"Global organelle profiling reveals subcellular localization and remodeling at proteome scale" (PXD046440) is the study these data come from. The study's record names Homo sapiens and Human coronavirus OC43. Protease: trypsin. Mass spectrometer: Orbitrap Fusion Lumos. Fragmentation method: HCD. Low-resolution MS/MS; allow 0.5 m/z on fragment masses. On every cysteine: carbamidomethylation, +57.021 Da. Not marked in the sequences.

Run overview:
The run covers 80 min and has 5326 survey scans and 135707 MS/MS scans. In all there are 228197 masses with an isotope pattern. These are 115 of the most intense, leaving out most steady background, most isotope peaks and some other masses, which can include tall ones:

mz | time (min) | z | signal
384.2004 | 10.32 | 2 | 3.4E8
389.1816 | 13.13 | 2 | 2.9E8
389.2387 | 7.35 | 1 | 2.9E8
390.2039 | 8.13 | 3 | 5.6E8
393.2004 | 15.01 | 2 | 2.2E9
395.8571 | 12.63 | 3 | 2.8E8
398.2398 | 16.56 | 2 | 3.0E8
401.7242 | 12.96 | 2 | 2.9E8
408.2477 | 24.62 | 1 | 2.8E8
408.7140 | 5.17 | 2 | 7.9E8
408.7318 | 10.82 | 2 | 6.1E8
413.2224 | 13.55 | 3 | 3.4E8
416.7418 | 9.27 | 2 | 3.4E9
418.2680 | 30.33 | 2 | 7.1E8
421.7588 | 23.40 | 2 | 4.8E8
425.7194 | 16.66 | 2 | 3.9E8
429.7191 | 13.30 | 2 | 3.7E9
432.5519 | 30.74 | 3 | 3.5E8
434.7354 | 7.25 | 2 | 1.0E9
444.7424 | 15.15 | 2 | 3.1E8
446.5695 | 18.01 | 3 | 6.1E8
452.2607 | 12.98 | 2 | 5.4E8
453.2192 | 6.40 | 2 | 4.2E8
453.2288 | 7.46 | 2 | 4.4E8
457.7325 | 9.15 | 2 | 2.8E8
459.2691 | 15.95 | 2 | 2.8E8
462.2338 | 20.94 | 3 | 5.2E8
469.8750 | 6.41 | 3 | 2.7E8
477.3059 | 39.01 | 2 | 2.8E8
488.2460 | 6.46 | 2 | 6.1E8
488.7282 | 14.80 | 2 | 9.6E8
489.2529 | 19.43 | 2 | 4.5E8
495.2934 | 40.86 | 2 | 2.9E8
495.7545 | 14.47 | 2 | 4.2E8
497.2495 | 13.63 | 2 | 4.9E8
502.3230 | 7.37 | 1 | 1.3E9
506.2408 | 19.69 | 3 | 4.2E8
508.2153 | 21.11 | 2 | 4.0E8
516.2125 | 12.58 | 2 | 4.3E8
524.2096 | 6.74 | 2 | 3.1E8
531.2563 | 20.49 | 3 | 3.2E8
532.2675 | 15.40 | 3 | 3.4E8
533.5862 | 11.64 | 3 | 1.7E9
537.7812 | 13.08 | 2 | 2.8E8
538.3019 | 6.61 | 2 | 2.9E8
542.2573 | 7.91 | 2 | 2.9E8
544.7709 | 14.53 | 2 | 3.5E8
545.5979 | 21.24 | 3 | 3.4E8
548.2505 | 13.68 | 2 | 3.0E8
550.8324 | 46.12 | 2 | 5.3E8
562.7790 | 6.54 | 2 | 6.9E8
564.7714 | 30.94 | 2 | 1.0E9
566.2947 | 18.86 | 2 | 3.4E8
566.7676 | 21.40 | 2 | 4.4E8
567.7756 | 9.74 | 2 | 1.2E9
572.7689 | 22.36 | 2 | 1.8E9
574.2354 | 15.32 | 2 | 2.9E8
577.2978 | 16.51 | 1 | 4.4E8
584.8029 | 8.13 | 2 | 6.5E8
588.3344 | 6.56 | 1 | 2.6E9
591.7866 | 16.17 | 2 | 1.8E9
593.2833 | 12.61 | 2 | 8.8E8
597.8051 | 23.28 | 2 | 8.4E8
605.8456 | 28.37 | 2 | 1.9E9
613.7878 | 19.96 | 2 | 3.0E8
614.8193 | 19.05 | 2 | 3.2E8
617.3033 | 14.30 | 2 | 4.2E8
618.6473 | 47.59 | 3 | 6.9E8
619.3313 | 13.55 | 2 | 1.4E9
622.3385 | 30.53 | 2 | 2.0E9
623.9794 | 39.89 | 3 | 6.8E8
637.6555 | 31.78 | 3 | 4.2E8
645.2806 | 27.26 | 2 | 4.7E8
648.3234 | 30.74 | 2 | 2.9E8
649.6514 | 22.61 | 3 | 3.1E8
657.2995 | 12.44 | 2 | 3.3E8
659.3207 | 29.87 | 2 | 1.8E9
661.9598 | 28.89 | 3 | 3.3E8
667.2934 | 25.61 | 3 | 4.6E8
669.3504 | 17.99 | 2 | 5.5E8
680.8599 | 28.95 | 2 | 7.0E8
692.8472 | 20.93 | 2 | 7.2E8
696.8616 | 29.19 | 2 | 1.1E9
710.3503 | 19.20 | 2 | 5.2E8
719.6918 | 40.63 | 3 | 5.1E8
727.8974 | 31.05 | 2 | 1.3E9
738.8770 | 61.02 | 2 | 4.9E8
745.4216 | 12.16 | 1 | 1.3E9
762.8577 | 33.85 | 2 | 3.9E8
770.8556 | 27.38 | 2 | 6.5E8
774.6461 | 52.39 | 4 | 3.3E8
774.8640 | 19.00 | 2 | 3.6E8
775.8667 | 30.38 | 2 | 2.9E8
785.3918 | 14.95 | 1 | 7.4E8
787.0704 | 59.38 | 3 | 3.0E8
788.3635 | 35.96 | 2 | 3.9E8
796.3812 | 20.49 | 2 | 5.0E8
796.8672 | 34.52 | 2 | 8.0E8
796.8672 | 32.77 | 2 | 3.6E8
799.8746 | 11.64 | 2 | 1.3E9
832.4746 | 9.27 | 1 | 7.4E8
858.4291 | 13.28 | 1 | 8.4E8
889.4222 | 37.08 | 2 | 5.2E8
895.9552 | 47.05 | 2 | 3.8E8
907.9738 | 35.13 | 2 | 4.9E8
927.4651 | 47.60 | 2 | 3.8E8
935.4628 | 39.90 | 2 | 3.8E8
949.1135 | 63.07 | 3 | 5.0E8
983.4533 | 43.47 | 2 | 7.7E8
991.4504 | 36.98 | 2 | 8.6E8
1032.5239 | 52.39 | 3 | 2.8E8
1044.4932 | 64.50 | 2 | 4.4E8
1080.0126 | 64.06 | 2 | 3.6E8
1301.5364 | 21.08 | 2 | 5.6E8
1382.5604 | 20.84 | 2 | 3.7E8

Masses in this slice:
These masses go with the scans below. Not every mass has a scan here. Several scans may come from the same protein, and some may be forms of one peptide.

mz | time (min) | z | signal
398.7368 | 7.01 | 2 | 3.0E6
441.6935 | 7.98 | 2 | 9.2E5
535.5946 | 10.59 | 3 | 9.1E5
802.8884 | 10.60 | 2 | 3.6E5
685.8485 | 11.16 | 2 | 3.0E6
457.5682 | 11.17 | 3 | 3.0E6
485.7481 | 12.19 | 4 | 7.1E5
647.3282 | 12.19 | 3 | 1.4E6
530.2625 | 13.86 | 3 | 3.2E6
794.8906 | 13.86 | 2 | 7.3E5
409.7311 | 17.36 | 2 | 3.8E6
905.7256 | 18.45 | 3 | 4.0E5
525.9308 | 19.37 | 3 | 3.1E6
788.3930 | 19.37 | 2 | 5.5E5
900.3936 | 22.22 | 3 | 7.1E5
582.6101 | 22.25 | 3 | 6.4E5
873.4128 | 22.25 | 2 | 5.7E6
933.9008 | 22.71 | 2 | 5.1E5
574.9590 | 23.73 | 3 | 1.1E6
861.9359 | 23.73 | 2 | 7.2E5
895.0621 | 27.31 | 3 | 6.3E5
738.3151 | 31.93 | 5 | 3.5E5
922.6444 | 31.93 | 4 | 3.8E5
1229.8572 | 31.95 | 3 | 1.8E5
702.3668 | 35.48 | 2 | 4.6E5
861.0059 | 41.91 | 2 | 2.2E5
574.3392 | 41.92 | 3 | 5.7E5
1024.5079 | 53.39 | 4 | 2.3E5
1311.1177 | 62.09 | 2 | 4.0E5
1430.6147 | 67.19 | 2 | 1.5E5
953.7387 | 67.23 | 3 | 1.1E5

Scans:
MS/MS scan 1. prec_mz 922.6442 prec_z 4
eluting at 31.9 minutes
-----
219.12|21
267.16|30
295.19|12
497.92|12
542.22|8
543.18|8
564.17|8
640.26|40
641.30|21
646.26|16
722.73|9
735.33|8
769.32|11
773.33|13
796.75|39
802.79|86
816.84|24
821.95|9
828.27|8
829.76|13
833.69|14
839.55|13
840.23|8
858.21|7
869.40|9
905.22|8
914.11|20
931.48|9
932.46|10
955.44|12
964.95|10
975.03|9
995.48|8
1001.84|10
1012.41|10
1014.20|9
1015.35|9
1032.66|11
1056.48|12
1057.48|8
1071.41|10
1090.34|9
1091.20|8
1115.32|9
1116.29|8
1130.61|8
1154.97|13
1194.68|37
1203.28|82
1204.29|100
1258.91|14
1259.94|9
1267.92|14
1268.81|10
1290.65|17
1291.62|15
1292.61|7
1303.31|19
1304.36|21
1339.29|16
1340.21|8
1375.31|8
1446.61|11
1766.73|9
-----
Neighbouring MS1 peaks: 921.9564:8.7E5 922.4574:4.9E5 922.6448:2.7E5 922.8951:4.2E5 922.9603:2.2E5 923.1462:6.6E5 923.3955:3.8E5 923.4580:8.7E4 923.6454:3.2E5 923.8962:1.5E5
Call: YMGTESQGSAAAEPEDDSFHWTPHTSVEPGHSDK
Estimated probability: 99%
From: Transport and Golgi organization protein 1 homolog (MIA3, Q5JRA6)
Annotation: 267.16 [a2] | 295.19 [b2] | 542.22 [b11²⁺] | 543.18 [y5] | 564.17 [b5-H2O] | 640.26 [y6] | 641.30 [y6+i] | 769.32 [y7] | 796.75 [y21-H2O³⁺ or y21-NH3³⁺] | 802.79 [y21³⁺] | 858.21 [y15²⁺] | 869.40 [y23³⁺] | 914.11 [b18²⁺] | 931.48 [y16²⁺] | 955.44 [y9] | 975.03 [y17²⁺] | 995.48 [b10-NH3] | 1012.41 [b10] | 1032.66 [y18²⁺] | 1056.48 [y10] | 1057.48 [y10+i] | 1090.34 [y19²⁺] | 1154.97 [y20²⁺] | 1203.28 [y21²⁺] | 1267.92 [y22²⁺] | 1290.65 [y12] | 1291.62 [y12+i] | 1303.31 [y23²⁺] | 1446.61 [y27²⁺]

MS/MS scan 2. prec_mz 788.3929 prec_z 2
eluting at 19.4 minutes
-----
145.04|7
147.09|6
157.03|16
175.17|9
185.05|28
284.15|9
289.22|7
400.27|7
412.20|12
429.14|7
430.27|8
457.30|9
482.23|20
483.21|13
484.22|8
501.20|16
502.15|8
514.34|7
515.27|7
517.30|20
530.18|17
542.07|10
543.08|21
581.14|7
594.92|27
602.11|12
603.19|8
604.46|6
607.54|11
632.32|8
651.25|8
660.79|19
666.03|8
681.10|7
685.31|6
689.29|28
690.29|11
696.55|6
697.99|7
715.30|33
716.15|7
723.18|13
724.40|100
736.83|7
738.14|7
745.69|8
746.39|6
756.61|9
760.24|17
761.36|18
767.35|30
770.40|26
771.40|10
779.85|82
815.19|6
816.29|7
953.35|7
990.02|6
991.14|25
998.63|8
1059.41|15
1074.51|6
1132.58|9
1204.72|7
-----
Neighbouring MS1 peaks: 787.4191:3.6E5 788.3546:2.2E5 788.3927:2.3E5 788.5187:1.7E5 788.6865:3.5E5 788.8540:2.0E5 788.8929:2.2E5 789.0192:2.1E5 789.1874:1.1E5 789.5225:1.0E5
Call: RRIEEMEDELQK
Estimated probability: 99%
From: Transport and Golgi organization protein 1 homolog (MIA3, Q5JRA6)
Annotation: 147.09 [y1] | 517.30 [y4] | 594.92 [b9²⁺] | 632.32 [y5] | 715.30 [b11²⁺] | 761.36 [y6] | 779.85 [precursor-H2O²⁺] | 1059.41 [b8]

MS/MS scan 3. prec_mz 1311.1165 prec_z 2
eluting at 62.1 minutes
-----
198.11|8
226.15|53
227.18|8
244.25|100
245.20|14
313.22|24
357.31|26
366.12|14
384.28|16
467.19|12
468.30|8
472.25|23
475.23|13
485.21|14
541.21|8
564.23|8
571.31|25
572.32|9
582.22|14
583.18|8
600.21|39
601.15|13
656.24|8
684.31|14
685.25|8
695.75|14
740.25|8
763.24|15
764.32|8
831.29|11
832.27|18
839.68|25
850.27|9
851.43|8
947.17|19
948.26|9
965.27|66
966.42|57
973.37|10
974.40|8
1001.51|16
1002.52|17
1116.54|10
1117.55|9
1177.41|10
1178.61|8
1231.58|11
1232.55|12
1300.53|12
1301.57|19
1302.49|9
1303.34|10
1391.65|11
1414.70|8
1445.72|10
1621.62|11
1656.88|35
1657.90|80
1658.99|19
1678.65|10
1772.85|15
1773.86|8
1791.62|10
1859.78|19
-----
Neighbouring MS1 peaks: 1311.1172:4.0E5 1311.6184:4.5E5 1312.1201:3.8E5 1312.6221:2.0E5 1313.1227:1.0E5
Call: PQSATDYSDPDNVDDGLFIVDIPK
Estimated probability: 99%
From: Transport and Golgi organization protein 1 homolog (MIA3, Q5JRA6)
Annotation: 198.11 [a2] | 226.15 [b2] | 244.25 [y2] | 313.22 [b3] | 357.31 [y3] | 366.12 [b4-H2O] | 384.28 [b4] | 467.19 [b5-H2O] | 472.25 [y4] | 485.21 [b5] | 571.31 [y5] | 582.22 [b6-H2O] | 600.21 [b6] | 601.15 [b6+i] | 684.31 [y6] | 685.25 [y6+i] | 763.24 [b7] | 764.32 [b7+i] | 831.29 [y7] | 832.27 [b8-H2O] | 850.27 [b8] | 947.17 [b9-H2O] | 965.27 [b9] | 1001.51 [y9] | 1002.52 [y18-H2O²⁺] | 1116.54 [y10] | 1117.55 [y10+i] | 1177.41 [b11] | 1231.58 [y11] | 1656.88 [y15] | 1772.85 [b17-H2O] | 1773.86 [b17-H2O+i]

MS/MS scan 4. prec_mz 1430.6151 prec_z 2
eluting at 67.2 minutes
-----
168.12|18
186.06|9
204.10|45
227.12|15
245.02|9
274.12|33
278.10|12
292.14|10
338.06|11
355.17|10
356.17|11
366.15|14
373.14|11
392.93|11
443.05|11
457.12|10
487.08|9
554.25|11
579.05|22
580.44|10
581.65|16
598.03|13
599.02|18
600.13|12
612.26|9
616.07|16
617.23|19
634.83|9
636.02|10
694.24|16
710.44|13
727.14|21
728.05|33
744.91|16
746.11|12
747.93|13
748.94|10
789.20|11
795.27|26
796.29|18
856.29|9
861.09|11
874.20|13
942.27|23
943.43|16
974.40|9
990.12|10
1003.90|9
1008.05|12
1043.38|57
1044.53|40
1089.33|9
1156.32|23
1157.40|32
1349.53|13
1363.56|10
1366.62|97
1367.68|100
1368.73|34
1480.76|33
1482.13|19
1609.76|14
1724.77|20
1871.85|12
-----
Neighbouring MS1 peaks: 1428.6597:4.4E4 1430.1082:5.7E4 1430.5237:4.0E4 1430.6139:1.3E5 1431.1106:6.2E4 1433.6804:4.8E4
Call: EDEENQEDFDELPLLTFTDGEDMK picked at isotope +1
Estimated probability: 90%
From: Transport and Golgi organization protein 1 homolog (MIA3, Q5JRA6)
Annotation: 227.12 [b2-H2O] | 245.02 [b2] | 278.10 [y2] | 356.17 [b3-H2O] | 617.23 [b5] | 694.24 [y6] | 727.14 [b6-H2O] | 728.05 [b6-NH3] | 795.27 [y7] | 856.29 [b7-H2O] | 874.20 [b7] | 942.27 [y8] | 943.43 [y8+i] | 1043.38 [y9] | 1044.53 [y9+i] | 1349.53 [y12-NH3] | 1366.62 [y12] | 1367.68 [y12+i]

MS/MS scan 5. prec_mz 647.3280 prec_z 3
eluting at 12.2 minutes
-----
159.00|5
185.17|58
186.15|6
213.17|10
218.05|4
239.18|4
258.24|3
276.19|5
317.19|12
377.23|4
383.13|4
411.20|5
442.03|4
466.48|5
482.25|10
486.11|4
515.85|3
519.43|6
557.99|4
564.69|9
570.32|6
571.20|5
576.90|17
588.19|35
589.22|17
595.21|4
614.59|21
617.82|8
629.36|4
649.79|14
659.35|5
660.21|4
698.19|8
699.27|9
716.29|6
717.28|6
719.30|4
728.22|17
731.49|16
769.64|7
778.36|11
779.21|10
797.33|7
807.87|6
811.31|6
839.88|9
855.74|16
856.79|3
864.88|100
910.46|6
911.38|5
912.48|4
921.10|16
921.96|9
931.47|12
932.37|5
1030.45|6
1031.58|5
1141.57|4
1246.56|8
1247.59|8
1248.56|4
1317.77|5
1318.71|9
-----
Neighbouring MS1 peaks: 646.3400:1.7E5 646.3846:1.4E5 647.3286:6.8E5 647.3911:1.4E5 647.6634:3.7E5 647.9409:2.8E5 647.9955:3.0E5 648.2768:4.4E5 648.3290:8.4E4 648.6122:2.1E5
Call: VIGDTHASEVSQKPNTEK
Estimated probability: 99%
From: Transport and Golgi organization protein 1 homolog (MIA3, Q5JRA6)
Annotation: 185.17 [a2] | 213.17 [b2] | 258.24 [y2-H2O] | 276.19 [y2] | 377.23 [y3] | 486.11 [b5] | 515.85 [y9²⁺] | 570.32 [y5-H2O] | 576.90 [y16³⁺] | 588.19 [y5] | 589.22 [y5+i] | 659.35 [y12²⁺] | 699.27 [y6-NH3] | 728.22 [y13²⁺] | 778.36 [y14²⁺] | 855.74 [y16-H2O²⁺ or y16-NH3²⁺] | 864.88 [y16²⁺] | 910.46 [b9] | 921.10 [y17²⁺] | 931.47 [y8] | 932.37 [y8+i] | 1030.45 [y9] | 1141.57 [y10-H2O] | 1246.56 [y11] | 1247.59 [y11+i] | 1317.77 [y12]

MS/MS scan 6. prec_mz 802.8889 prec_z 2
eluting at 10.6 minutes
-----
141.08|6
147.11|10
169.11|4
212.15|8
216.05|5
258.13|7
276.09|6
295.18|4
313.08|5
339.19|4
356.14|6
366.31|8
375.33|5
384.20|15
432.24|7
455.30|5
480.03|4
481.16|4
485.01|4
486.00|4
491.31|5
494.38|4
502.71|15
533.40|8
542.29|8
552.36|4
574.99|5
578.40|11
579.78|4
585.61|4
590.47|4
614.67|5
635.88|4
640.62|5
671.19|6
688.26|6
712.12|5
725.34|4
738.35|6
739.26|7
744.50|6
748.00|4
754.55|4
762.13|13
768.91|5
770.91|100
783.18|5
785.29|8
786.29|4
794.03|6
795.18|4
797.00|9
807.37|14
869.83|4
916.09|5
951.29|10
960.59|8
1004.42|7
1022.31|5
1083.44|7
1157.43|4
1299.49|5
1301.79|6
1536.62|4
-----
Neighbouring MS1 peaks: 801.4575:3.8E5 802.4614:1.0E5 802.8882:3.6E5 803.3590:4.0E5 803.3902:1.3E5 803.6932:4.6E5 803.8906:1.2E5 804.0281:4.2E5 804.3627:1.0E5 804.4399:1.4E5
Call: GVNTGGREPNTM[Oxidation]VEK
Estimated probability: 99%
From: Transport and Golgi organization protein 1 homolog (MIA3, Q5JRA6)
Annotation: 147.11 [y1] | 258.13 [y2-H2O] | 276.09 [y2] | 375.33 [y3] | 542.29 [b11²⁺] | 770.91 [b8] | 1083.44 [b11]

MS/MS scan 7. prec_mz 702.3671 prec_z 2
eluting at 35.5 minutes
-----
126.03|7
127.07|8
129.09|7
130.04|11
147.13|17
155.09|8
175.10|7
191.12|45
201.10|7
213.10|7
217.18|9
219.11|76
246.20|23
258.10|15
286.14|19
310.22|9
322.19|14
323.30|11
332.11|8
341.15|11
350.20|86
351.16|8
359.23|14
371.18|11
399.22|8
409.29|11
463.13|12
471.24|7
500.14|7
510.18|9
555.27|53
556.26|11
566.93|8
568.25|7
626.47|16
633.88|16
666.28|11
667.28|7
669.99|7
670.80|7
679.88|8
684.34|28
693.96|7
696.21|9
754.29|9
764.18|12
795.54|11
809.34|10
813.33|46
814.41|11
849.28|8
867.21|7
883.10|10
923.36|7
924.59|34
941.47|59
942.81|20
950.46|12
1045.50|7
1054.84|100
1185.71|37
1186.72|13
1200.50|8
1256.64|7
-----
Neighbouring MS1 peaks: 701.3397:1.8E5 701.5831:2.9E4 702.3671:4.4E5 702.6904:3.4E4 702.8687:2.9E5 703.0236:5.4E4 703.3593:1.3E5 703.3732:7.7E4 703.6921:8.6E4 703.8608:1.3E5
Call: M[Oxidation]AMLQEEPVIVK
Estimated probability: 99%
From: Transport and Golgi organization protein 1 homolog (MIA3, Q5JRA6)
Annotation: 129.09 [y1-H2O] | 130.04 [y1-NH3] | 147.13 [y1] | 191.12 [a2] | 201.10 [b2-H2O] | 219.11 [b2] | 246.20 [y2] | 322.19 [a3] | 332.11 [b3-H2O] | 341.15 [y3-H2O] | 350.20 [b3] | 351.16 [b3+i] | 359.23 [y3] | 463.13 [b4] | 471.24 [y8²⁺] | 555.27 [y5] | 556.26 [y5+i] | 684.34 [y6] | 795.54 [y7-H2O] | 813.33 [y7] | 814.41 [y7+i] | 849.28 [b7] | 923.36 [y8-H2O] | 941.47 [y8] | 1045.50 [b9] | 1054.84 [y9] | 1185.71 [y10] | 1186.72 [y10+i] | 1256.64 [y11]

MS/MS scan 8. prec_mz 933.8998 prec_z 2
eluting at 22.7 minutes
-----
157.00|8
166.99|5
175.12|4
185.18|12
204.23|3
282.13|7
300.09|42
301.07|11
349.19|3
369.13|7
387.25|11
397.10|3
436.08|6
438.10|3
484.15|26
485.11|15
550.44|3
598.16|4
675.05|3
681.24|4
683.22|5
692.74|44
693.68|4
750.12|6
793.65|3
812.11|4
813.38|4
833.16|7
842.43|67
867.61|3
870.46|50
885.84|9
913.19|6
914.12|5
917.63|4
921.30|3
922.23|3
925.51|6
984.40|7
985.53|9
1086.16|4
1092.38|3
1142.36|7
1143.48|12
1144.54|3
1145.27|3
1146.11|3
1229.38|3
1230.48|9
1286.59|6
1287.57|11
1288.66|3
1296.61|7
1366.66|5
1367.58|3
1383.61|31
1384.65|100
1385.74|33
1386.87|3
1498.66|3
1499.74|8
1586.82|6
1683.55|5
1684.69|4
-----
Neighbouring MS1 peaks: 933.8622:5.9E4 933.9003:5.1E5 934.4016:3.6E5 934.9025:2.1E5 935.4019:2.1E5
Call: PSPSDPGSGTATMMNSSSR
Estimated probability: 99%
From: Transport and Golgi organization protein 1 homolog (MIA3, Q5JRA6)
Annotation: 166.99 [b2-H2O] | 175.12 [y1] | 185.18 [b2] | 282.13 [b3] | 349.19 [y3] | 369.13 [b4] | 436.08 [y4] | 484.15 [b5] | 681.24 [y6] | 692.74 [y14²⁺] | 885.84 [y18²⁺] | 984.40 [y9] | 1142.36 [y11] | 1229.38 [y12] | 1286.59 [y13] | 1383.61 [y14] | 1498.66 [y15]

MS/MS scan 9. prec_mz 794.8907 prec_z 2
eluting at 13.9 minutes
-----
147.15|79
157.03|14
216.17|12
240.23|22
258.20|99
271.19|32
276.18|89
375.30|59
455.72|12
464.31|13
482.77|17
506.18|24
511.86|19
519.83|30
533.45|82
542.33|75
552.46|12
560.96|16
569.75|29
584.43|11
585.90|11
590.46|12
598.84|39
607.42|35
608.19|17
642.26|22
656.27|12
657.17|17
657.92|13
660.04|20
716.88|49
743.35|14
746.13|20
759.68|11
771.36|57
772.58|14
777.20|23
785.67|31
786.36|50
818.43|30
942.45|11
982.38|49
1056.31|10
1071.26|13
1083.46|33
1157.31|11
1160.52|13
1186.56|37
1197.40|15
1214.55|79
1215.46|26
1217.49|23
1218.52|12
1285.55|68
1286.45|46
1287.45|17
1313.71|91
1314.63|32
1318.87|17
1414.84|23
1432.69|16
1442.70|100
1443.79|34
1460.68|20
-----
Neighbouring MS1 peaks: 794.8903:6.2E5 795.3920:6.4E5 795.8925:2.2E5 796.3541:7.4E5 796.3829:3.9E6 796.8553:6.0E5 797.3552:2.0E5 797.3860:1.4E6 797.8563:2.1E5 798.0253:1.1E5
Relative to scan 6, this peptide measures about 16.00 Da lighter. Shared peaks include scan 6's b8, b11, b11²⁺, y1, y2 and y3.
Call: GVNTGGREPNTMVEK
Estimated probability: 99%
From: Transport and Golgi organization protein 1 homolog (MIA3, Q5JRA6)
Annotation: 147.15 [y1] | 157.03 [b2] | 258.20 [y2-H2O] | 271.19 [b3] | 276.18 [y2] | 375.30 [y3] | 506.18 [y4] | 542.33 [b11²⁺] | 552.46 [y9²⁺] | 607.42 [y5] | 642.26 [b7] | 660.04 [y12²⁺] | 716.88 [y13²⁺] | 771.36 [b8] | 785.67 [precursor-H2O²⁺] | 818.43 [y7] | 982.38 [b10] | 1083.46 [b11] | 1160.52 [y10] | 1214.55 [b12] | 1215.46 [b12+i] | 1217.49 [y11] | 1218.52 [y11+i] | 1313.71 [b13] | 1314.63 [b13+i] | 1432.69 [y13] | 1442.70 [b14] | 1443.79 [b14+i]

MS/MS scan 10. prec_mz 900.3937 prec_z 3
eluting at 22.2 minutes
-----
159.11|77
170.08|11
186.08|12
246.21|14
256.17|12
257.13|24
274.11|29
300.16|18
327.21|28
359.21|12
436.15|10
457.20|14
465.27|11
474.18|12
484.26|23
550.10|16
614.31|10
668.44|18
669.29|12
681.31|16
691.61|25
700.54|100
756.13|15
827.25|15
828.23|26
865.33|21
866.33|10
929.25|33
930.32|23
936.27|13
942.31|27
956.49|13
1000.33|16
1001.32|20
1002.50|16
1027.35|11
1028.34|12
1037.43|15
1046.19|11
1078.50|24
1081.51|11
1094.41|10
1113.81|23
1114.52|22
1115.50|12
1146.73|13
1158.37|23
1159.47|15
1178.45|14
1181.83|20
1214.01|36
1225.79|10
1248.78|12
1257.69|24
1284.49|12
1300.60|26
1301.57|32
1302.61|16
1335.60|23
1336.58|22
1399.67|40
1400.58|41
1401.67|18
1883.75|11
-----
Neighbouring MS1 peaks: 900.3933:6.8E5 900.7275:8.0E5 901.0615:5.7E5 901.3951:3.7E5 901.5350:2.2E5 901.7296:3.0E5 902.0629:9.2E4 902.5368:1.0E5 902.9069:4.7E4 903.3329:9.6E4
Call: WSAEASGKPSPSDPGSGTATM[Oxidation]MNSSSR
Estimated probability: 95%
From: Transport and Golgi organization protein 1 homolog (MIA3, Q5JRA6)
Annotation: 159.11 [imm(W)] | 246.21 [a2] | 256.17 [b2-H2O] | 274.11 [b2] | 327.21 [b3-H2O] | 436.15 [y4] | 465.27 [y8²⁺] | 474.18 [b4] | 550.10 [y5] | 614.31 [b6-H2O] | 681.31 [y6] | 700.54 [y14²⁺] | 828.23 [y7] | 929.25 [y8] | 930.32 [y8+i] | 936.27 [b20²⁺] | 942.31 [y19²⁺] | 1000.33 [y9] | 1001.32 [b10] | 1081.51 [b11-NH3] | 1113.81 [y23²⁺] | 1158.37 [y11] | 1159.47 [y11+i] | 1178.45 [y24²⁺] | 1214.01 [y25²⁺] | 1284.49 [y13-H2O] | 1300.60 [b13] | 1399.67 [y14] | 1400.58 [y14+i]

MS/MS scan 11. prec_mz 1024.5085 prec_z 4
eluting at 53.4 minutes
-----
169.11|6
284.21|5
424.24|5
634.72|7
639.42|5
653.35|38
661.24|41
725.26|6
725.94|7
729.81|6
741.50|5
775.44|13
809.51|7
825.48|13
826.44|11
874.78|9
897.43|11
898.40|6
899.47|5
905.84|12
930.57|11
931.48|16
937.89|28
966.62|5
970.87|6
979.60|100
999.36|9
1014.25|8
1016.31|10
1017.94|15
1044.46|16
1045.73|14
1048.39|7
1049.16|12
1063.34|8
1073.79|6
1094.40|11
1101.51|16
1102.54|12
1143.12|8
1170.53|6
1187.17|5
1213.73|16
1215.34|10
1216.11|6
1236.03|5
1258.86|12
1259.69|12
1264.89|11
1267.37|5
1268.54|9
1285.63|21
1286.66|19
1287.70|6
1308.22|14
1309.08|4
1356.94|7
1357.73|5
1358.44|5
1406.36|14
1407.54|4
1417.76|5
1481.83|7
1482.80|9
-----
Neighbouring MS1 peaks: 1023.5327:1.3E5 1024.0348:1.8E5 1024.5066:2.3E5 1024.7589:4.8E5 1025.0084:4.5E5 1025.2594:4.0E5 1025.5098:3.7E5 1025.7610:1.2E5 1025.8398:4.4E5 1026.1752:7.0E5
Call: RGPLSQNGSFGPSPVSGGECS[Phospho]PPLTVEPPVRPLSATLNR
Estimated probability: 40%
Competing matches: RGPLSQNGSFGPSPVS[Phospho]GGECSPPLTVEPPVRPLSATLNR [25%]
The fragments leave the site open.
From: Transport and Golgi organization protein 1 homolog (MIA3, Q5JRA6), if the peptide is right
Annotation (first sequence): 424.24 [b4] | 639.42 [b6] | 661.24 [y6] | 741.50 [b15²⁺] | 825.48 [y15²⁺] | 897.43 [b9] | 898.40 [b9+i] | 930.57 [y17²⁺] | 1017.94 [y29³⁺] | 1044.46 [b10] | 1063.34 [y31-H3PO4³⁺] | 1101.51 [b11] | 1102.54 [b11+i] | 1170.53 [a12] | 1215.34 [y23-H3PO4²⁺ or b24-NH3²⁺] | 1258.86 [y24-H3PO4²⁺] | 1268.54 [b13-NH3] | 1285.63 [b13] | 1286.66 [b13+i] | 1481.83 [b15]

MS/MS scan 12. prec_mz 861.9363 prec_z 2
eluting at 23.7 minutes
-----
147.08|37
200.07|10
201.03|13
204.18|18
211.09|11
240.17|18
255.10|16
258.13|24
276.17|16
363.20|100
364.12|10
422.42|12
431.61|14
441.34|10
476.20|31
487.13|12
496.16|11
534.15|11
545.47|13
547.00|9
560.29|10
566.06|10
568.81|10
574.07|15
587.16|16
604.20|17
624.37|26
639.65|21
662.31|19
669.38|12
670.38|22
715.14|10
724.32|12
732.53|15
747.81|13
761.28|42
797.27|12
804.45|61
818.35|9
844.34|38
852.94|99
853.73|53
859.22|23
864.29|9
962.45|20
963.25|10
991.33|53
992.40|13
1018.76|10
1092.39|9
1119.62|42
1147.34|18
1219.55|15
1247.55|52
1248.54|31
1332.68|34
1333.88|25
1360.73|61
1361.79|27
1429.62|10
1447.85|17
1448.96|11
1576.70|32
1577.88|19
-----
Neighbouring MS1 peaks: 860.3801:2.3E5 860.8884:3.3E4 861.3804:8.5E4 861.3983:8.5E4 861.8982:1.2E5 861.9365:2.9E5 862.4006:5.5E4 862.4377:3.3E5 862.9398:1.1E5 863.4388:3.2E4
Call: DRVYQVTEQQISEK
Estimated probability: 99%
From: Transport and Golgi organization protein 1 homolog (MIA3, Q5JRA6)
Annotation: 147.08 [y1] | 255.10 [b2-NH3] | 258.13 [y2-H2O] | 276.17 [y2] | 363.20 [y3] | 364.12 [y3+i] | 476.20 [y4] | 534.15 [b4] | 560.29 [b9²⁺] | 604.20 [y5] | 624.37 [b10²⁺] | 662.31 [b5] | 724.32 [b12²⁺] | 761.28 [b6] | 804.45 [y13²⁺] | 844.34 [y7-NH3 or b7-H2O] | 852.94 [precursor-H2O²⁺] | 962.45 [y8] | 963.25 [y8+i] | 991.33 [b8] | 992.40 [b8+i] | 1119.62 [b9] | 1219.55 [a10] | 1247.55 [b10] | 1248.54 [b10+i] | 1360.73 [b11] | 1361.79 [b11+i] | 1429.62 [b12-H2O] | 1576.70 [b13] | 1577.88 [b13+i]

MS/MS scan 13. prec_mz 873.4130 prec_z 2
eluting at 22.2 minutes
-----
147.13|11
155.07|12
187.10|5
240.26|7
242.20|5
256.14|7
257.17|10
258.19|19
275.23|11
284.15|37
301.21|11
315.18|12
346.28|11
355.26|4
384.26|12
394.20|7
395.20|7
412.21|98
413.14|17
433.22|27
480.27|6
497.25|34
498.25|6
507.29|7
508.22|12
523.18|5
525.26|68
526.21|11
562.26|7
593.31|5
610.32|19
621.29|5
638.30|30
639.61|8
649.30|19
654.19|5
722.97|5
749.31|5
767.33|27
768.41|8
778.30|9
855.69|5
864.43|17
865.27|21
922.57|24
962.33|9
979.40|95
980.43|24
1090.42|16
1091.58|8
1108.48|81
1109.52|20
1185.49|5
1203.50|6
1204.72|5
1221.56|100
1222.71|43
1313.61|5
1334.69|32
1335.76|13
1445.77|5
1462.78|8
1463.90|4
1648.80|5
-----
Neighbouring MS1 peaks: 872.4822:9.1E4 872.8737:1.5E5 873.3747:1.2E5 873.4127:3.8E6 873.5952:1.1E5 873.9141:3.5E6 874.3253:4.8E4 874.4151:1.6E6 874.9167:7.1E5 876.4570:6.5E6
Call: PGEQILEGGSESESAQK
Estimated probability: 99%
From: Transport and Golgi organization protein 1 homolog (MIA3, Q5JRA6)
Annotation: 147.13 [y1] | 155.07 [b2] | 256.14 [a3] | 257.17 [y2-H2O] | 258.19 [y2-NH3] | 275.23 [y2] | 284.15 [b3] | 346.28 [y3] | 384.26 [a4] | 394.20 [b4-H2O] | 395.20 [b4-NH3] | 412.21 [b4] | 413.14 [b4+i] | 433.22 [y4] | 497.25 [a5] | 507.29 [b5-H2O] | 508.22 [b5-NH3] | 525.26 [b5] | 526.21 [b5+i] | 562.26 [y5] | 610.32 [a6] | 621.29 [b6-NH3] | 638.30 [b6] | 649.30 [y6] | 722.97 [y14-H2O²⁺] | 749.31 [b7-H2O] | 767.33 [b7] | 768.41 [b7+i] | 778.30 [y7] | 922.57 [y9] | 962.33 [y10-NH3] | 979.40 [y10] | 980.43 [y10+i] | 1090.42 [y11-H2O] | 1091.58 [y11-H2O+i] | 1108.48 [y11] | 1109.52 [y11+i] | 1203.50 [y12-H2O] | 1221.56 [y12] | 1222.71 [y12+i] | 1313.61 [b13] | 1334.69 [y13] | 1335.76 [y13+i] | 1445.77 [y14-NH3] | 1462.78 [y14] | 1463.90 [y14+i] | 1648.80 [y16]

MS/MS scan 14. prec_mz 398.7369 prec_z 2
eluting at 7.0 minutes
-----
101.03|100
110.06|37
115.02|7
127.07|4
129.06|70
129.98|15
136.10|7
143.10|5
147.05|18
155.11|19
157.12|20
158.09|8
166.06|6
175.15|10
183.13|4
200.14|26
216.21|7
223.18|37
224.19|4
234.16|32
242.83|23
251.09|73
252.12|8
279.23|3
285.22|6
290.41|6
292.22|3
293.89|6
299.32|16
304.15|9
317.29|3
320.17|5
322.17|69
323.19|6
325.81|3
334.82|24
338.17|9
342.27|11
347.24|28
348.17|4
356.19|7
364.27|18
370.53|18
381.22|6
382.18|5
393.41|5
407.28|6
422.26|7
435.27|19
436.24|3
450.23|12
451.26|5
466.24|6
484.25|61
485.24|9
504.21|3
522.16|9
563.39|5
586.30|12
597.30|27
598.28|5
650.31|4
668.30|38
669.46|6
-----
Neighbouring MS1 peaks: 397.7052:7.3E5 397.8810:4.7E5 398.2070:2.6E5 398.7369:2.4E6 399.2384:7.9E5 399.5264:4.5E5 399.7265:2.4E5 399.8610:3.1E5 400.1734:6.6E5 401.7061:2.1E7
Call: GAAIHISK
Estimated probability: 99%
From: Transport and Golgi organization protein 1 homolog (MIA3, Q5JRA6)
Annotation: 101.03 [a2] | 110.06 [imm(H)] | 129.06 [b2] | 147.05 [y1] | 200.14 [b3] | 216.21 [y2-H2O] | 234.16 [y2] | 242.83 [y4²⁺] | 285.22 [a4] | 299.32 [y5²⁺] | 334.82 [y6²⁺] | 347.24 [y3] | 422.26 [a5] | 450.23 [b5] | 466.24 [y4-H2O] | 484.25 [y4] | 485.24 [y4+i] | 563.39 [b6] | 597.30 [y5] | 598.28 [y5+i] | 650.31 [b7] | 668.30 [y6] | 669.46 [y6+i]

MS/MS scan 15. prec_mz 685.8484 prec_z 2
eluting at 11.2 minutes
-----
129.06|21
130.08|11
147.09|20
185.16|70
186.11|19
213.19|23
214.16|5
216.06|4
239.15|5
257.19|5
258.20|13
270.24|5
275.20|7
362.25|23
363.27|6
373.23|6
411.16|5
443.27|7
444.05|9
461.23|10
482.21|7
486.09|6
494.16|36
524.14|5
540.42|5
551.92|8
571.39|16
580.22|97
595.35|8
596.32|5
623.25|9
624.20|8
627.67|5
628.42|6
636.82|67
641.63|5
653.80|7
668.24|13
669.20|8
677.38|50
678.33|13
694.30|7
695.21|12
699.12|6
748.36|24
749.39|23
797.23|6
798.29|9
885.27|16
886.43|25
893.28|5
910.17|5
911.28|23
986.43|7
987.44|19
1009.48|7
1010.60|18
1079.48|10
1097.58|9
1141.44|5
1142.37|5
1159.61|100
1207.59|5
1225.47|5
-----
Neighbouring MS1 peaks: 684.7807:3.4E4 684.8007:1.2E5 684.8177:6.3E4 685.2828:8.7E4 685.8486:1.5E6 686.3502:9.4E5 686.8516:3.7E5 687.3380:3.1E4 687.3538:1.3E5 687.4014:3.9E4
Compared with scan 5, the neutral mass is about 569.28 Da lighter. Recurring here: scan 5's b2 and b5. Shifted by that mass, divided by the ion's charge: scan 5's y8 to 362.25 (y3 here), y9 to 461.23 (y4 here), y12 to 748.36 (y7 here), y14²⁺ to 494.16 (y9²⁺ here), y16²⁺ to 580.22 (y11²⁺ here).
Call: VIGDTHASEVSQK
Estimated probability: 99%
From: Transport and Golgi organization protein 1 homolog (MIA3, Q5JRA6)
Annotation: 129.06 [y1-H2O] | 147.09 [y1] | 185.16 [a2] | 213.19 [b2] | 257.19 [y2-H2O] | 258.20 [y2-NH3] | 270.24 [b3] | 275.20 [y2] | 362.25 [y3] | 363.27 [y3+i] | 461.23 [y4] | 486.09 [b5] | 494.16 [y9²⁺] | 580.22 [y11²⁺] | 595.35 [a6] | 623.25 [b6] | 694.30 [b7] | 748.36 [y7] | 986.43 [y9] | 1009.48 [b10] | 1141.44 [y11-NH3] | 1207.59 [b12-NH3]

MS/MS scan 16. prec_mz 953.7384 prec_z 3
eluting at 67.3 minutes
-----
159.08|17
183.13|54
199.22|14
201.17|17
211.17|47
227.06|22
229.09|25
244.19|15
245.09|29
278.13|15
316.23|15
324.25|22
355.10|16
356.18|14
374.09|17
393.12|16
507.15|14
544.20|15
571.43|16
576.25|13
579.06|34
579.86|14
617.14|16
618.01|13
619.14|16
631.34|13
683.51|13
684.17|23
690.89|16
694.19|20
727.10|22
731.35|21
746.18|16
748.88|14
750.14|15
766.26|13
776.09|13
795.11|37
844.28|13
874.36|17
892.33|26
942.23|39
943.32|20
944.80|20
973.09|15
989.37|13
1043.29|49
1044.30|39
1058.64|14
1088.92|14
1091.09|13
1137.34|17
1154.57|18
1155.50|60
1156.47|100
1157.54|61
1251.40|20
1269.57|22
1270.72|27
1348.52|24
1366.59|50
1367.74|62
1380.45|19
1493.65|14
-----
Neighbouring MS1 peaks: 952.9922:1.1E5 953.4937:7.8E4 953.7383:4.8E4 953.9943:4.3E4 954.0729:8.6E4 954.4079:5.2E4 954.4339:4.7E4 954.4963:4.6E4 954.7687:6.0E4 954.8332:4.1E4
Call: EDEENQEDFDELPLLTFTDGEDMK
Estimated probability: 99%
From: Transport and Golgi organization protein 1 homolog (MIA3, Q5JRA6)
Annotation: 227.06 [b2-H2O] | 245.09 [b2] | 278.13 [y2] | 374.09 [b3] | 393.12 [y3] | 579.06 [y5] | 579.86 [y5+i] | 617.14 [b5] | 684.17 [y12²⁺] | 694.19 [y6] | 727.10 [b6-H2O] | 731.35 [y13-H2O²⁺] | 795.11 [y7] | 874.36 [b7] | 942.23 [y8] | 943.32 [y8+i] | 989.37 [b8] | 1043.29 [y9] | 1044.30 [y9+i] | 1156.47 [y10] | 1157.54 [y10+i] | 1251.40 [b10] | 1269.57 [y11] | 1366.59 [y12] | 1380.45 [b11] | 1493.65 [b12]

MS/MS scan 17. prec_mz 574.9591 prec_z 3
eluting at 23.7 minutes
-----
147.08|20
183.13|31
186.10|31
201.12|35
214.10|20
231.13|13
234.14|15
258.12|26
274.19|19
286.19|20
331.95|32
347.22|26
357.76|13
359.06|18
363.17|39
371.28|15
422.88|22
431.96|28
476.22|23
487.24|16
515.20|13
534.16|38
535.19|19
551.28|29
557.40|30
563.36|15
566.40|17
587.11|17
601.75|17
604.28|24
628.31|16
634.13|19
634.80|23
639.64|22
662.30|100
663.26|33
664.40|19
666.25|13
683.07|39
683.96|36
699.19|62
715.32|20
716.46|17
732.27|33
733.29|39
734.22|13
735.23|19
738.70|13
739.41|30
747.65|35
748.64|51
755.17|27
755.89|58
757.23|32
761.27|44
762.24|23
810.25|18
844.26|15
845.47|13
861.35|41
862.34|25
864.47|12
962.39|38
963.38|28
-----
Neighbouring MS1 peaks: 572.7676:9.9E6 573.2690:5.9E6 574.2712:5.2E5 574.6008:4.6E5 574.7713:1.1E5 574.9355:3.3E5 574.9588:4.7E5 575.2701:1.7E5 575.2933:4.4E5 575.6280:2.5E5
Same neutral mass as scan 12, in a different charge state and at about the same time. Shared peaks include that scan's b4, b5, b6, y1, y3, y4, y5 and y8.
Call: DRVYQVTEQQISEK
Estimated probability: 99%
From: Transport and Golgi organization protein 1 homolog (MIA3, Q5JRA6)
Annotation: 147.08 [y1] | 186.10 [b3²⁺] | 363.17 [y3] | 431.96 [b7²⁺] | 476.22 [y4] | 487.24 [b8-H2O²⁺] | 534.16 [b4] | 551.28 [b9-H2O²⁺] | 604.28 [y5] | 662.30 [b5] | 663.26 [b5+i] | 715.32 [y6-NH3 or b12-H2O²⁺] | 732.27 [y6] | 761.27 [b6] | 762.24 [b6+i] | 861.35 [y7] | 962.39 [y8] | 963.38 [y8+i]

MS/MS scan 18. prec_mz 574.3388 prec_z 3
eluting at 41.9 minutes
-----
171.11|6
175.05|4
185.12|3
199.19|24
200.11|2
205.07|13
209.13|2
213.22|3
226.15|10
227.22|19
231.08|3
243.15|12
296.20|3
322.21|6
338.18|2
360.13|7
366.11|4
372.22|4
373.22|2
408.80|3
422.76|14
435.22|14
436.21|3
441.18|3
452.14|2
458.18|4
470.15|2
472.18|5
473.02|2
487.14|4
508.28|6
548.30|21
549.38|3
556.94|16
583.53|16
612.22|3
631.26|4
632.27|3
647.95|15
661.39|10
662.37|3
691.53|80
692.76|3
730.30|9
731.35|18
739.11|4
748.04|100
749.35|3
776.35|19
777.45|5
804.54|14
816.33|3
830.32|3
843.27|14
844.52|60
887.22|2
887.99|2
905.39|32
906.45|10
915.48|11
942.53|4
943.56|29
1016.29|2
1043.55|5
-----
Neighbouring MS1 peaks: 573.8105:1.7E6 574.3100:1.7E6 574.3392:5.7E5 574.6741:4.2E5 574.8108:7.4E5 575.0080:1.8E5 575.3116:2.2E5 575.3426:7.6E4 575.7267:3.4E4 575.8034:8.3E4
Call: ILILFDEARYNLLK
Estimated probability: 99%
From: Krev interaction trapped protein 1 (KRIT1, O00522)
Annotation: 199.19 [a2] | 209.13 [b2-H2O] | 227.22 [b2] | 243.15 [y2-NH3] | 322.21 [b3-H2O] | 422.76 [b7²⁺] | 435.22 [b4-H2O] | 436.21 [b4-H2O+i] | 691.53 [y11²⁺] | 731.35 [b12²⁺] | 748.04 [y12²⁺] | 804.54 [y13²⁺] | 844.52 [b7] | 915.48 [b8]

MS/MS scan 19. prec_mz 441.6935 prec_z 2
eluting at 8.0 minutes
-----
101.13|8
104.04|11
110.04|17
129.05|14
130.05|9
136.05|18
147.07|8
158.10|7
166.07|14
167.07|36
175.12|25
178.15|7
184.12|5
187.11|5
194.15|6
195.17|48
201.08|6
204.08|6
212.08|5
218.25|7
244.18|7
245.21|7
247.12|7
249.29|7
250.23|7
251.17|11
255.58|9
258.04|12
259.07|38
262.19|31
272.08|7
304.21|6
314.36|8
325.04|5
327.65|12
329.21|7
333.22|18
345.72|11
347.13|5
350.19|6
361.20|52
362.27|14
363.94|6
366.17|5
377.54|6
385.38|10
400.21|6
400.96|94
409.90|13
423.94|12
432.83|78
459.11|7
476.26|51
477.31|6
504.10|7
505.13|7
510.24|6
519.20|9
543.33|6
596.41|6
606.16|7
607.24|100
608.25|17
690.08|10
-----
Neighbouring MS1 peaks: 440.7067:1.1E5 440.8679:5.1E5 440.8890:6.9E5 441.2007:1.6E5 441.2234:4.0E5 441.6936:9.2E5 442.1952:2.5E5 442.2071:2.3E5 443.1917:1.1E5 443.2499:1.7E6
Call: QM[Oxidation]MDVSR
Estimated probability: 99%
From: Transport and Golgi organization protein 1 homolog (MIA3, Q5JRA6)
Annotation: 101.13 [a1] | 104.04 [imm(M)] | 158.10 [y1-NH3] | 175.12 [y1] | 244.18 [y2-H2O] | 258.04 [b2-H2O] | 259.07 [b2-NH3] | 262.19 [y2] | 304.21 [y5²⁺] | 361.20 [y3] | 362.27 [y3+i] | 432.83 [precursor-H2O²⁺] | 476.26 [y4] | 477.31 [y4+i] | 504.10 [b4-H2O] | 607.24 [y5] | 608.25 [y5+i]

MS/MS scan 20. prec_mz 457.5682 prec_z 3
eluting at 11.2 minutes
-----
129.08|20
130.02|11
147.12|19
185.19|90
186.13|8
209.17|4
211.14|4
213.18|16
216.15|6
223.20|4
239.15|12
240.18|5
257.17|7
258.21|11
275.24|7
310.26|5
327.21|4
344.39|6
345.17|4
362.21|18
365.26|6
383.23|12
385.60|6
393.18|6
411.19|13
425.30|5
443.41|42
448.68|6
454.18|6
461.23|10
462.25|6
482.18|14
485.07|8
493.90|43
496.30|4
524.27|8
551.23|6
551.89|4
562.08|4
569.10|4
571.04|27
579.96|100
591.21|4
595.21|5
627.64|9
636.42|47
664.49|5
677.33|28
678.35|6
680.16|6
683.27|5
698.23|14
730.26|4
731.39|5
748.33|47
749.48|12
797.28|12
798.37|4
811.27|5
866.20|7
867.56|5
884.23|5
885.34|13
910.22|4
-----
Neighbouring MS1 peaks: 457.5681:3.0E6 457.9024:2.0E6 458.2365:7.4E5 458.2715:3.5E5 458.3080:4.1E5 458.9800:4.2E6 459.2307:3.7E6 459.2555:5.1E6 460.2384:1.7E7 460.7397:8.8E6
The same neutral mass as scan 15, at another charge and at about the same time. Shared peaks include scan 15's b2, y1, y2, y3, y4, y7, y9²⁺ and y11²⁺.
Call: VIGDTHASEVSQK
Estimated probability: 99%
From: Transport and Golgi organization protein 1 homolog (MIA3, Q5JRA6)
Annotation: 129.08 [y1-H2O] | 147.12 [y1] | 185.19 [a2] | 213.18 [b2] | 257.17 [y2-H2O] | 258.21 [y2-NH3] | 275.24 [y2] | 362.21 [y3] | 443.41 [y8²⁺] | 461.23 [y4] | 493.90 [y9²⁺] | 551.23 [y10²⁺] | 579.96 [y11²⁺] | 636.42 [y12²⁺] | 677.33 [y6] | 678.35 [y6+i] | 731.39 [y7-NH3] | 748.33 [y7] | 749.48 [y7+i] | 885.34 [y8]

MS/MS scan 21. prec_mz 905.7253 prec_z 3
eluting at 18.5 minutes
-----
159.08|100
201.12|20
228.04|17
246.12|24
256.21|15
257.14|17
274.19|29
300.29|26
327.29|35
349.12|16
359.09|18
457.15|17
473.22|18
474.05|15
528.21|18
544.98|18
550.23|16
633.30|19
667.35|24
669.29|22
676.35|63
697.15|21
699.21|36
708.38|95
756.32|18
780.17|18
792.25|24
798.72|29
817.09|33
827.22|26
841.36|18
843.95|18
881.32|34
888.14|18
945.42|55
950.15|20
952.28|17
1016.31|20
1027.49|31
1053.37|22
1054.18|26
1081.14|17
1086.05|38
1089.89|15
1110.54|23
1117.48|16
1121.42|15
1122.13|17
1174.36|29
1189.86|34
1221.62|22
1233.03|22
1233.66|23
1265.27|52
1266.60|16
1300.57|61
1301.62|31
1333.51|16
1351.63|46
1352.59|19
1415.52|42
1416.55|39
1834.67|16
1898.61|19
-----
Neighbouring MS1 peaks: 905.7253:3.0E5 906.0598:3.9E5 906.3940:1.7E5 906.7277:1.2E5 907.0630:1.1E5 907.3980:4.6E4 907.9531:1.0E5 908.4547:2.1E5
Compared with scan 10, the neutral mass is about 15.99 Da heavier. Shared peaks include that scan's b2, b13 and y5. Moved by the same mass, divided by the ion's charge: scan 10's y6 to 697.15, y8 to 945.42, y8²⁺ to 473.22, y9 to 1016.31, y11 to 1174.36.
Call: WSAEASGKPSPSDPGSGTATM[Oxidation]M[Oxidation]NSSSR
Estimated probability: 99%
From: Transport and Golgi organization protein 1 homolog (MIA3, Q5JRA6)
Annotation: 159.08 [imm(W)] | 246.12 [a2] | 256.21 [b2-H2O] | 274.19 [b2] | 349.12 [y3] | 473.22 [y8²⁺] | 544.98 [b5] | 550.23 [y5] | 676.35 [y20³⁺] | 697.15 [y6] | 699.21 [b14²⁺] | 708.38 [y14²⁺] | 817.09 [b8] | 827.22 [y7-NH3] | 841.36 [b18-H2O²⁺] | 945.42 [y8] | 950.15 [y19²⁺] | 1016.31 [y9] | 1086.05 [y22²⁺] | 1117.48 [y10] | 1121.42 [y23²⁺] | 1174.36 [y11] | 1221.62 [y25²⁺] | 1265.27 [y26²⁺] | 1300.57 [b13] | 1301.62 [b13+i] | 1415.52 [y14] | 1416.55 [y14+i] | 1898.61 [y19]

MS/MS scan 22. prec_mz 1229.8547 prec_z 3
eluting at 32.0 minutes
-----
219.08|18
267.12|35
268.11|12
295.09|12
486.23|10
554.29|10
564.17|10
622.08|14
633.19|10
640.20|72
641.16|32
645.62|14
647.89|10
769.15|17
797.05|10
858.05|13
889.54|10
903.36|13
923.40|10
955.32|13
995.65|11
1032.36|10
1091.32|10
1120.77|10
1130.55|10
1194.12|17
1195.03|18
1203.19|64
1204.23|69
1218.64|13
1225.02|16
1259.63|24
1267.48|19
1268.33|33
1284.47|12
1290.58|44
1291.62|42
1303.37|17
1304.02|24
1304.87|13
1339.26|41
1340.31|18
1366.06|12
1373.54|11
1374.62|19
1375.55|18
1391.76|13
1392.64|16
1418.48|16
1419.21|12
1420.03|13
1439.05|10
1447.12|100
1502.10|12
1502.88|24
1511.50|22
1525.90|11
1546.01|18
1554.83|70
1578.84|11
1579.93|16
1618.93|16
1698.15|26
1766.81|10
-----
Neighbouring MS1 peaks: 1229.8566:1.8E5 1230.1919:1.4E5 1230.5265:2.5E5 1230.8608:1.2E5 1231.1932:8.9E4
The same neutral mass as scan 1, in a different charge state and at about the same time. Shared peaks include that scan's y7, y9, y12, y15²⁺, y18²⁺, y21²⁺, y22²⁺ and y23²⁺.
Call: YMGTESQGSAAAEPEDDSFHWTPHTSVEPGHSDK
Estimated probability: 90%
From: Transport and Golgi organization protein 1 homolog (MIA3, Q5JRA6)
Annotation: 267.12 [a2] | 295.09 [b2] | 486.23 [y4] | 554.29 [a5] | 564.17 [b5-H2O] | 640.20 [y6] | 641.16 [y6+i] | 769.15 [y7] | 858.05 [y15²⁺] | 923.40 [b9-H2O] | 955.32 [y9] | 1032.36 [y18²⁺] | 1194.12 [y21-H2O²⁺] | 1203.19 [y21²⁺] | 1267.48 [y22²⁺] | 1290.58 [y12] | 1291.62 [y12+i] | 1303.37 [y23²⁺] | 1391.76 [y13]

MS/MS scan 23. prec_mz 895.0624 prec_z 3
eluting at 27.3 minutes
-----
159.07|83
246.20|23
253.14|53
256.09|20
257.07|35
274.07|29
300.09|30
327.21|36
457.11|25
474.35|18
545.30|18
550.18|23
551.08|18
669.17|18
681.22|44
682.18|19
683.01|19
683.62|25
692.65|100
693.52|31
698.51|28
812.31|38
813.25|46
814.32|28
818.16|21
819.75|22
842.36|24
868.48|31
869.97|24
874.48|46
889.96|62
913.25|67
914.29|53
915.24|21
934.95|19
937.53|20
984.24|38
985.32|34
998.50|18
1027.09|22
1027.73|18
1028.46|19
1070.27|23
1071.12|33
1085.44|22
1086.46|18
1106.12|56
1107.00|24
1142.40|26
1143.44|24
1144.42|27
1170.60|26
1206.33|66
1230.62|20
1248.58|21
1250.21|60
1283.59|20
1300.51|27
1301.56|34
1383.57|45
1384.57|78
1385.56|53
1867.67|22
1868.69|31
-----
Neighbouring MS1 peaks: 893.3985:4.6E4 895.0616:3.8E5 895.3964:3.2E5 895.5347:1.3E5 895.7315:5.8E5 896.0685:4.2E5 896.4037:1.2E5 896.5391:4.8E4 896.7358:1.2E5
Against scan 10, the neutral mass is about 15.99 Da lighter. Shared peaks include scan 10's b2, b4, b13, y5 and y6. Shifted by that mass: scan 10's y7 to 812.31, y8 to 913.25, y9 to 984.24, y11 to 1142.40, y14 to 1383.57.
Call: WSAEASGKPSPSDPGSGTATMMNSSSR
Estimated probability: 99%
From: Transport and Golgi organization protein 1 homolog (MIA3, Q5JRA6)
Annotation: 159.07 [imm(W)] | 246.20 [a2] | 256.09 [b2-H2O] | 274.07 [b2] | 457.11 [y8²⁺ or b4-NH3] | 474.35 [b4] | 545.30 [b5] | 550.18 [y5] | 681.22 [y6] | 682.18 [y6+i] | 692.65 [y14²⁺] | 812.31 [y7] | 913.25 [y8] | 984.24 [y9] | 1070.27 [y22²⁺] | 1085.44 [y10] | 1086.46 [y10+i] | 1142.40 [y11] | 1300.51 [b13] | 1383.57 [y14]

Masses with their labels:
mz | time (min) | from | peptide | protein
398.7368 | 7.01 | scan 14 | GAAIHISK | MIA3
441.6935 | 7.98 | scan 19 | QM[Oxidation]MDVSR | MIA3
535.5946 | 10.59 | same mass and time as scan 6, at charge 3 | GVNTGGREPNTM[Oxidation]VEK | MIA3
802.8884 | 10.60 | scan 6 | GVNTGGREPNTM[Oxidation]VEK | MIA3
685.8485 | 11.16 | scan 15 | VIGDTHASEVSQK | MIA3
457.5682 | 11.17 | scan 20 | VIGDTHASEVSQK | MIA3
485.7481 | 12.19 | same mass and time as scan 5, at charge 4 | VIGDTHASEVSQKPNTEK | MIA3
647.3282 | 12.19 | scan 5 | VIGDTHASEVSQKPNTEK | MIA3
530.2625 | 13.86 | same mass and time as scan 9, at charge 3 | GVNTGGREPNTMVEK | MIA3
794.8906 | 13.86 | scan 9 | GVNTGGREPNTMVEK | MIA3
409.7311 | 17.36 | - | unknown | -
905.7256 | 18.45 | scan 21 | WSAEASGKPSPSDPGSGTATM[Oxidation]M[Oxidation]NSSSR | MIA3
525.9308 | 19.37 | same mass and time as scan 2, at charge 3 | RRIEEMEDELQK | MIA3
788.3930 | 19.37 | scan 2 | RRIEEMEDELQK | MIA3
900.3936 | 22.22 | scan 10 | WSAEASGKPSPSDPGSGTATM[Oxidation]MNSSSR | MIA3
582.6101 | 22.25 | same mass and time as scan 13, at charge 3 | PGEQILEGGSESESAQK | MIA3
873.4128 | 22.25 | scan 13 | PGEQILEGGSESESAQK | MIA3
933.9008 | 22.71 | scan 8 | PSPSDPGSGTATMMNSSSR | MIA3
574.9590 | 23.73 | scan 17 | DRVYQVTEQQISEK | MIA3
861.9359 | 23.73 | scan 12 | DRVYQVTEQQISEK | MIA3
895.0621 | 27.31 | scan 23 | WSAEASGKPSPSDPGSGTATMMNSSSR | MIA3
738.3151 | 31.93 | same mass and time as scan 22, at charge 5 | YMGTESQGSAAAEPEDDSFHWTPHTSVEPGHSDK | MIA3
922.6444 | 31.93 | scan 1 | YMGTESQGSAAAEPEDDSFHWTPHTSVEPGHSDK | MIA3
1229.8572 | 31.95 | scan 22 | YMGTESQGSAAAEPEDDSFHWTPHTSVEPGHSDK | MIA3
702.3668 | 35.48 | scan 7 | M[Oxidation]AMLQEEPVIVK | MIA3
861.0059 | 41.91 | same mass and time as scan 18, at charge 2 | ILILFDEARYNLLK | KRIT1
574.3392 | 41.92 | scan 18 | ILILFDEARYNLLK | KRIT1
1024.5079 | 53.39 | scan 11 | RGPLSQNGSFGPSPVSGGECS[Phospho]PPLTVEPPVRPLSATLNR (only a guess) | MIA3, if the peptide is right
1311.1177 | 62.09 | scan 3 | PQSATDYSDPDNVDDGLFIVDIPK | MIA3
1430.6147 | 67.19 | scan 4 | EDEENQEDFDELPLLTFTDGEDMK picked at isotope +1 | MIA3
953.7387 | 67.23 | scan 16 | EDEENQEDFDELPLLTFTDGEDMK | MIA3

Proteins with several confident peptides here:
- Scans 1, 2, 3, 4, 5, 6, 7, 8, 9, 10, 12, 13, 14, 15, 16, 17, 19, 20, 21, 22 and 23: 14 peptides of Transport and Golgi organization protein 1 homolog (MIA3, Q5JRA6). These scans cover residues 317-340, 428-451, 530-537, 545-561, 798-812, 886-919, 1089-1106, 1206-1219, 1453-1459, 1571-1582, 1633-1644 and 1716-1742 of its 1907 residues. Scan 11 may belong here too.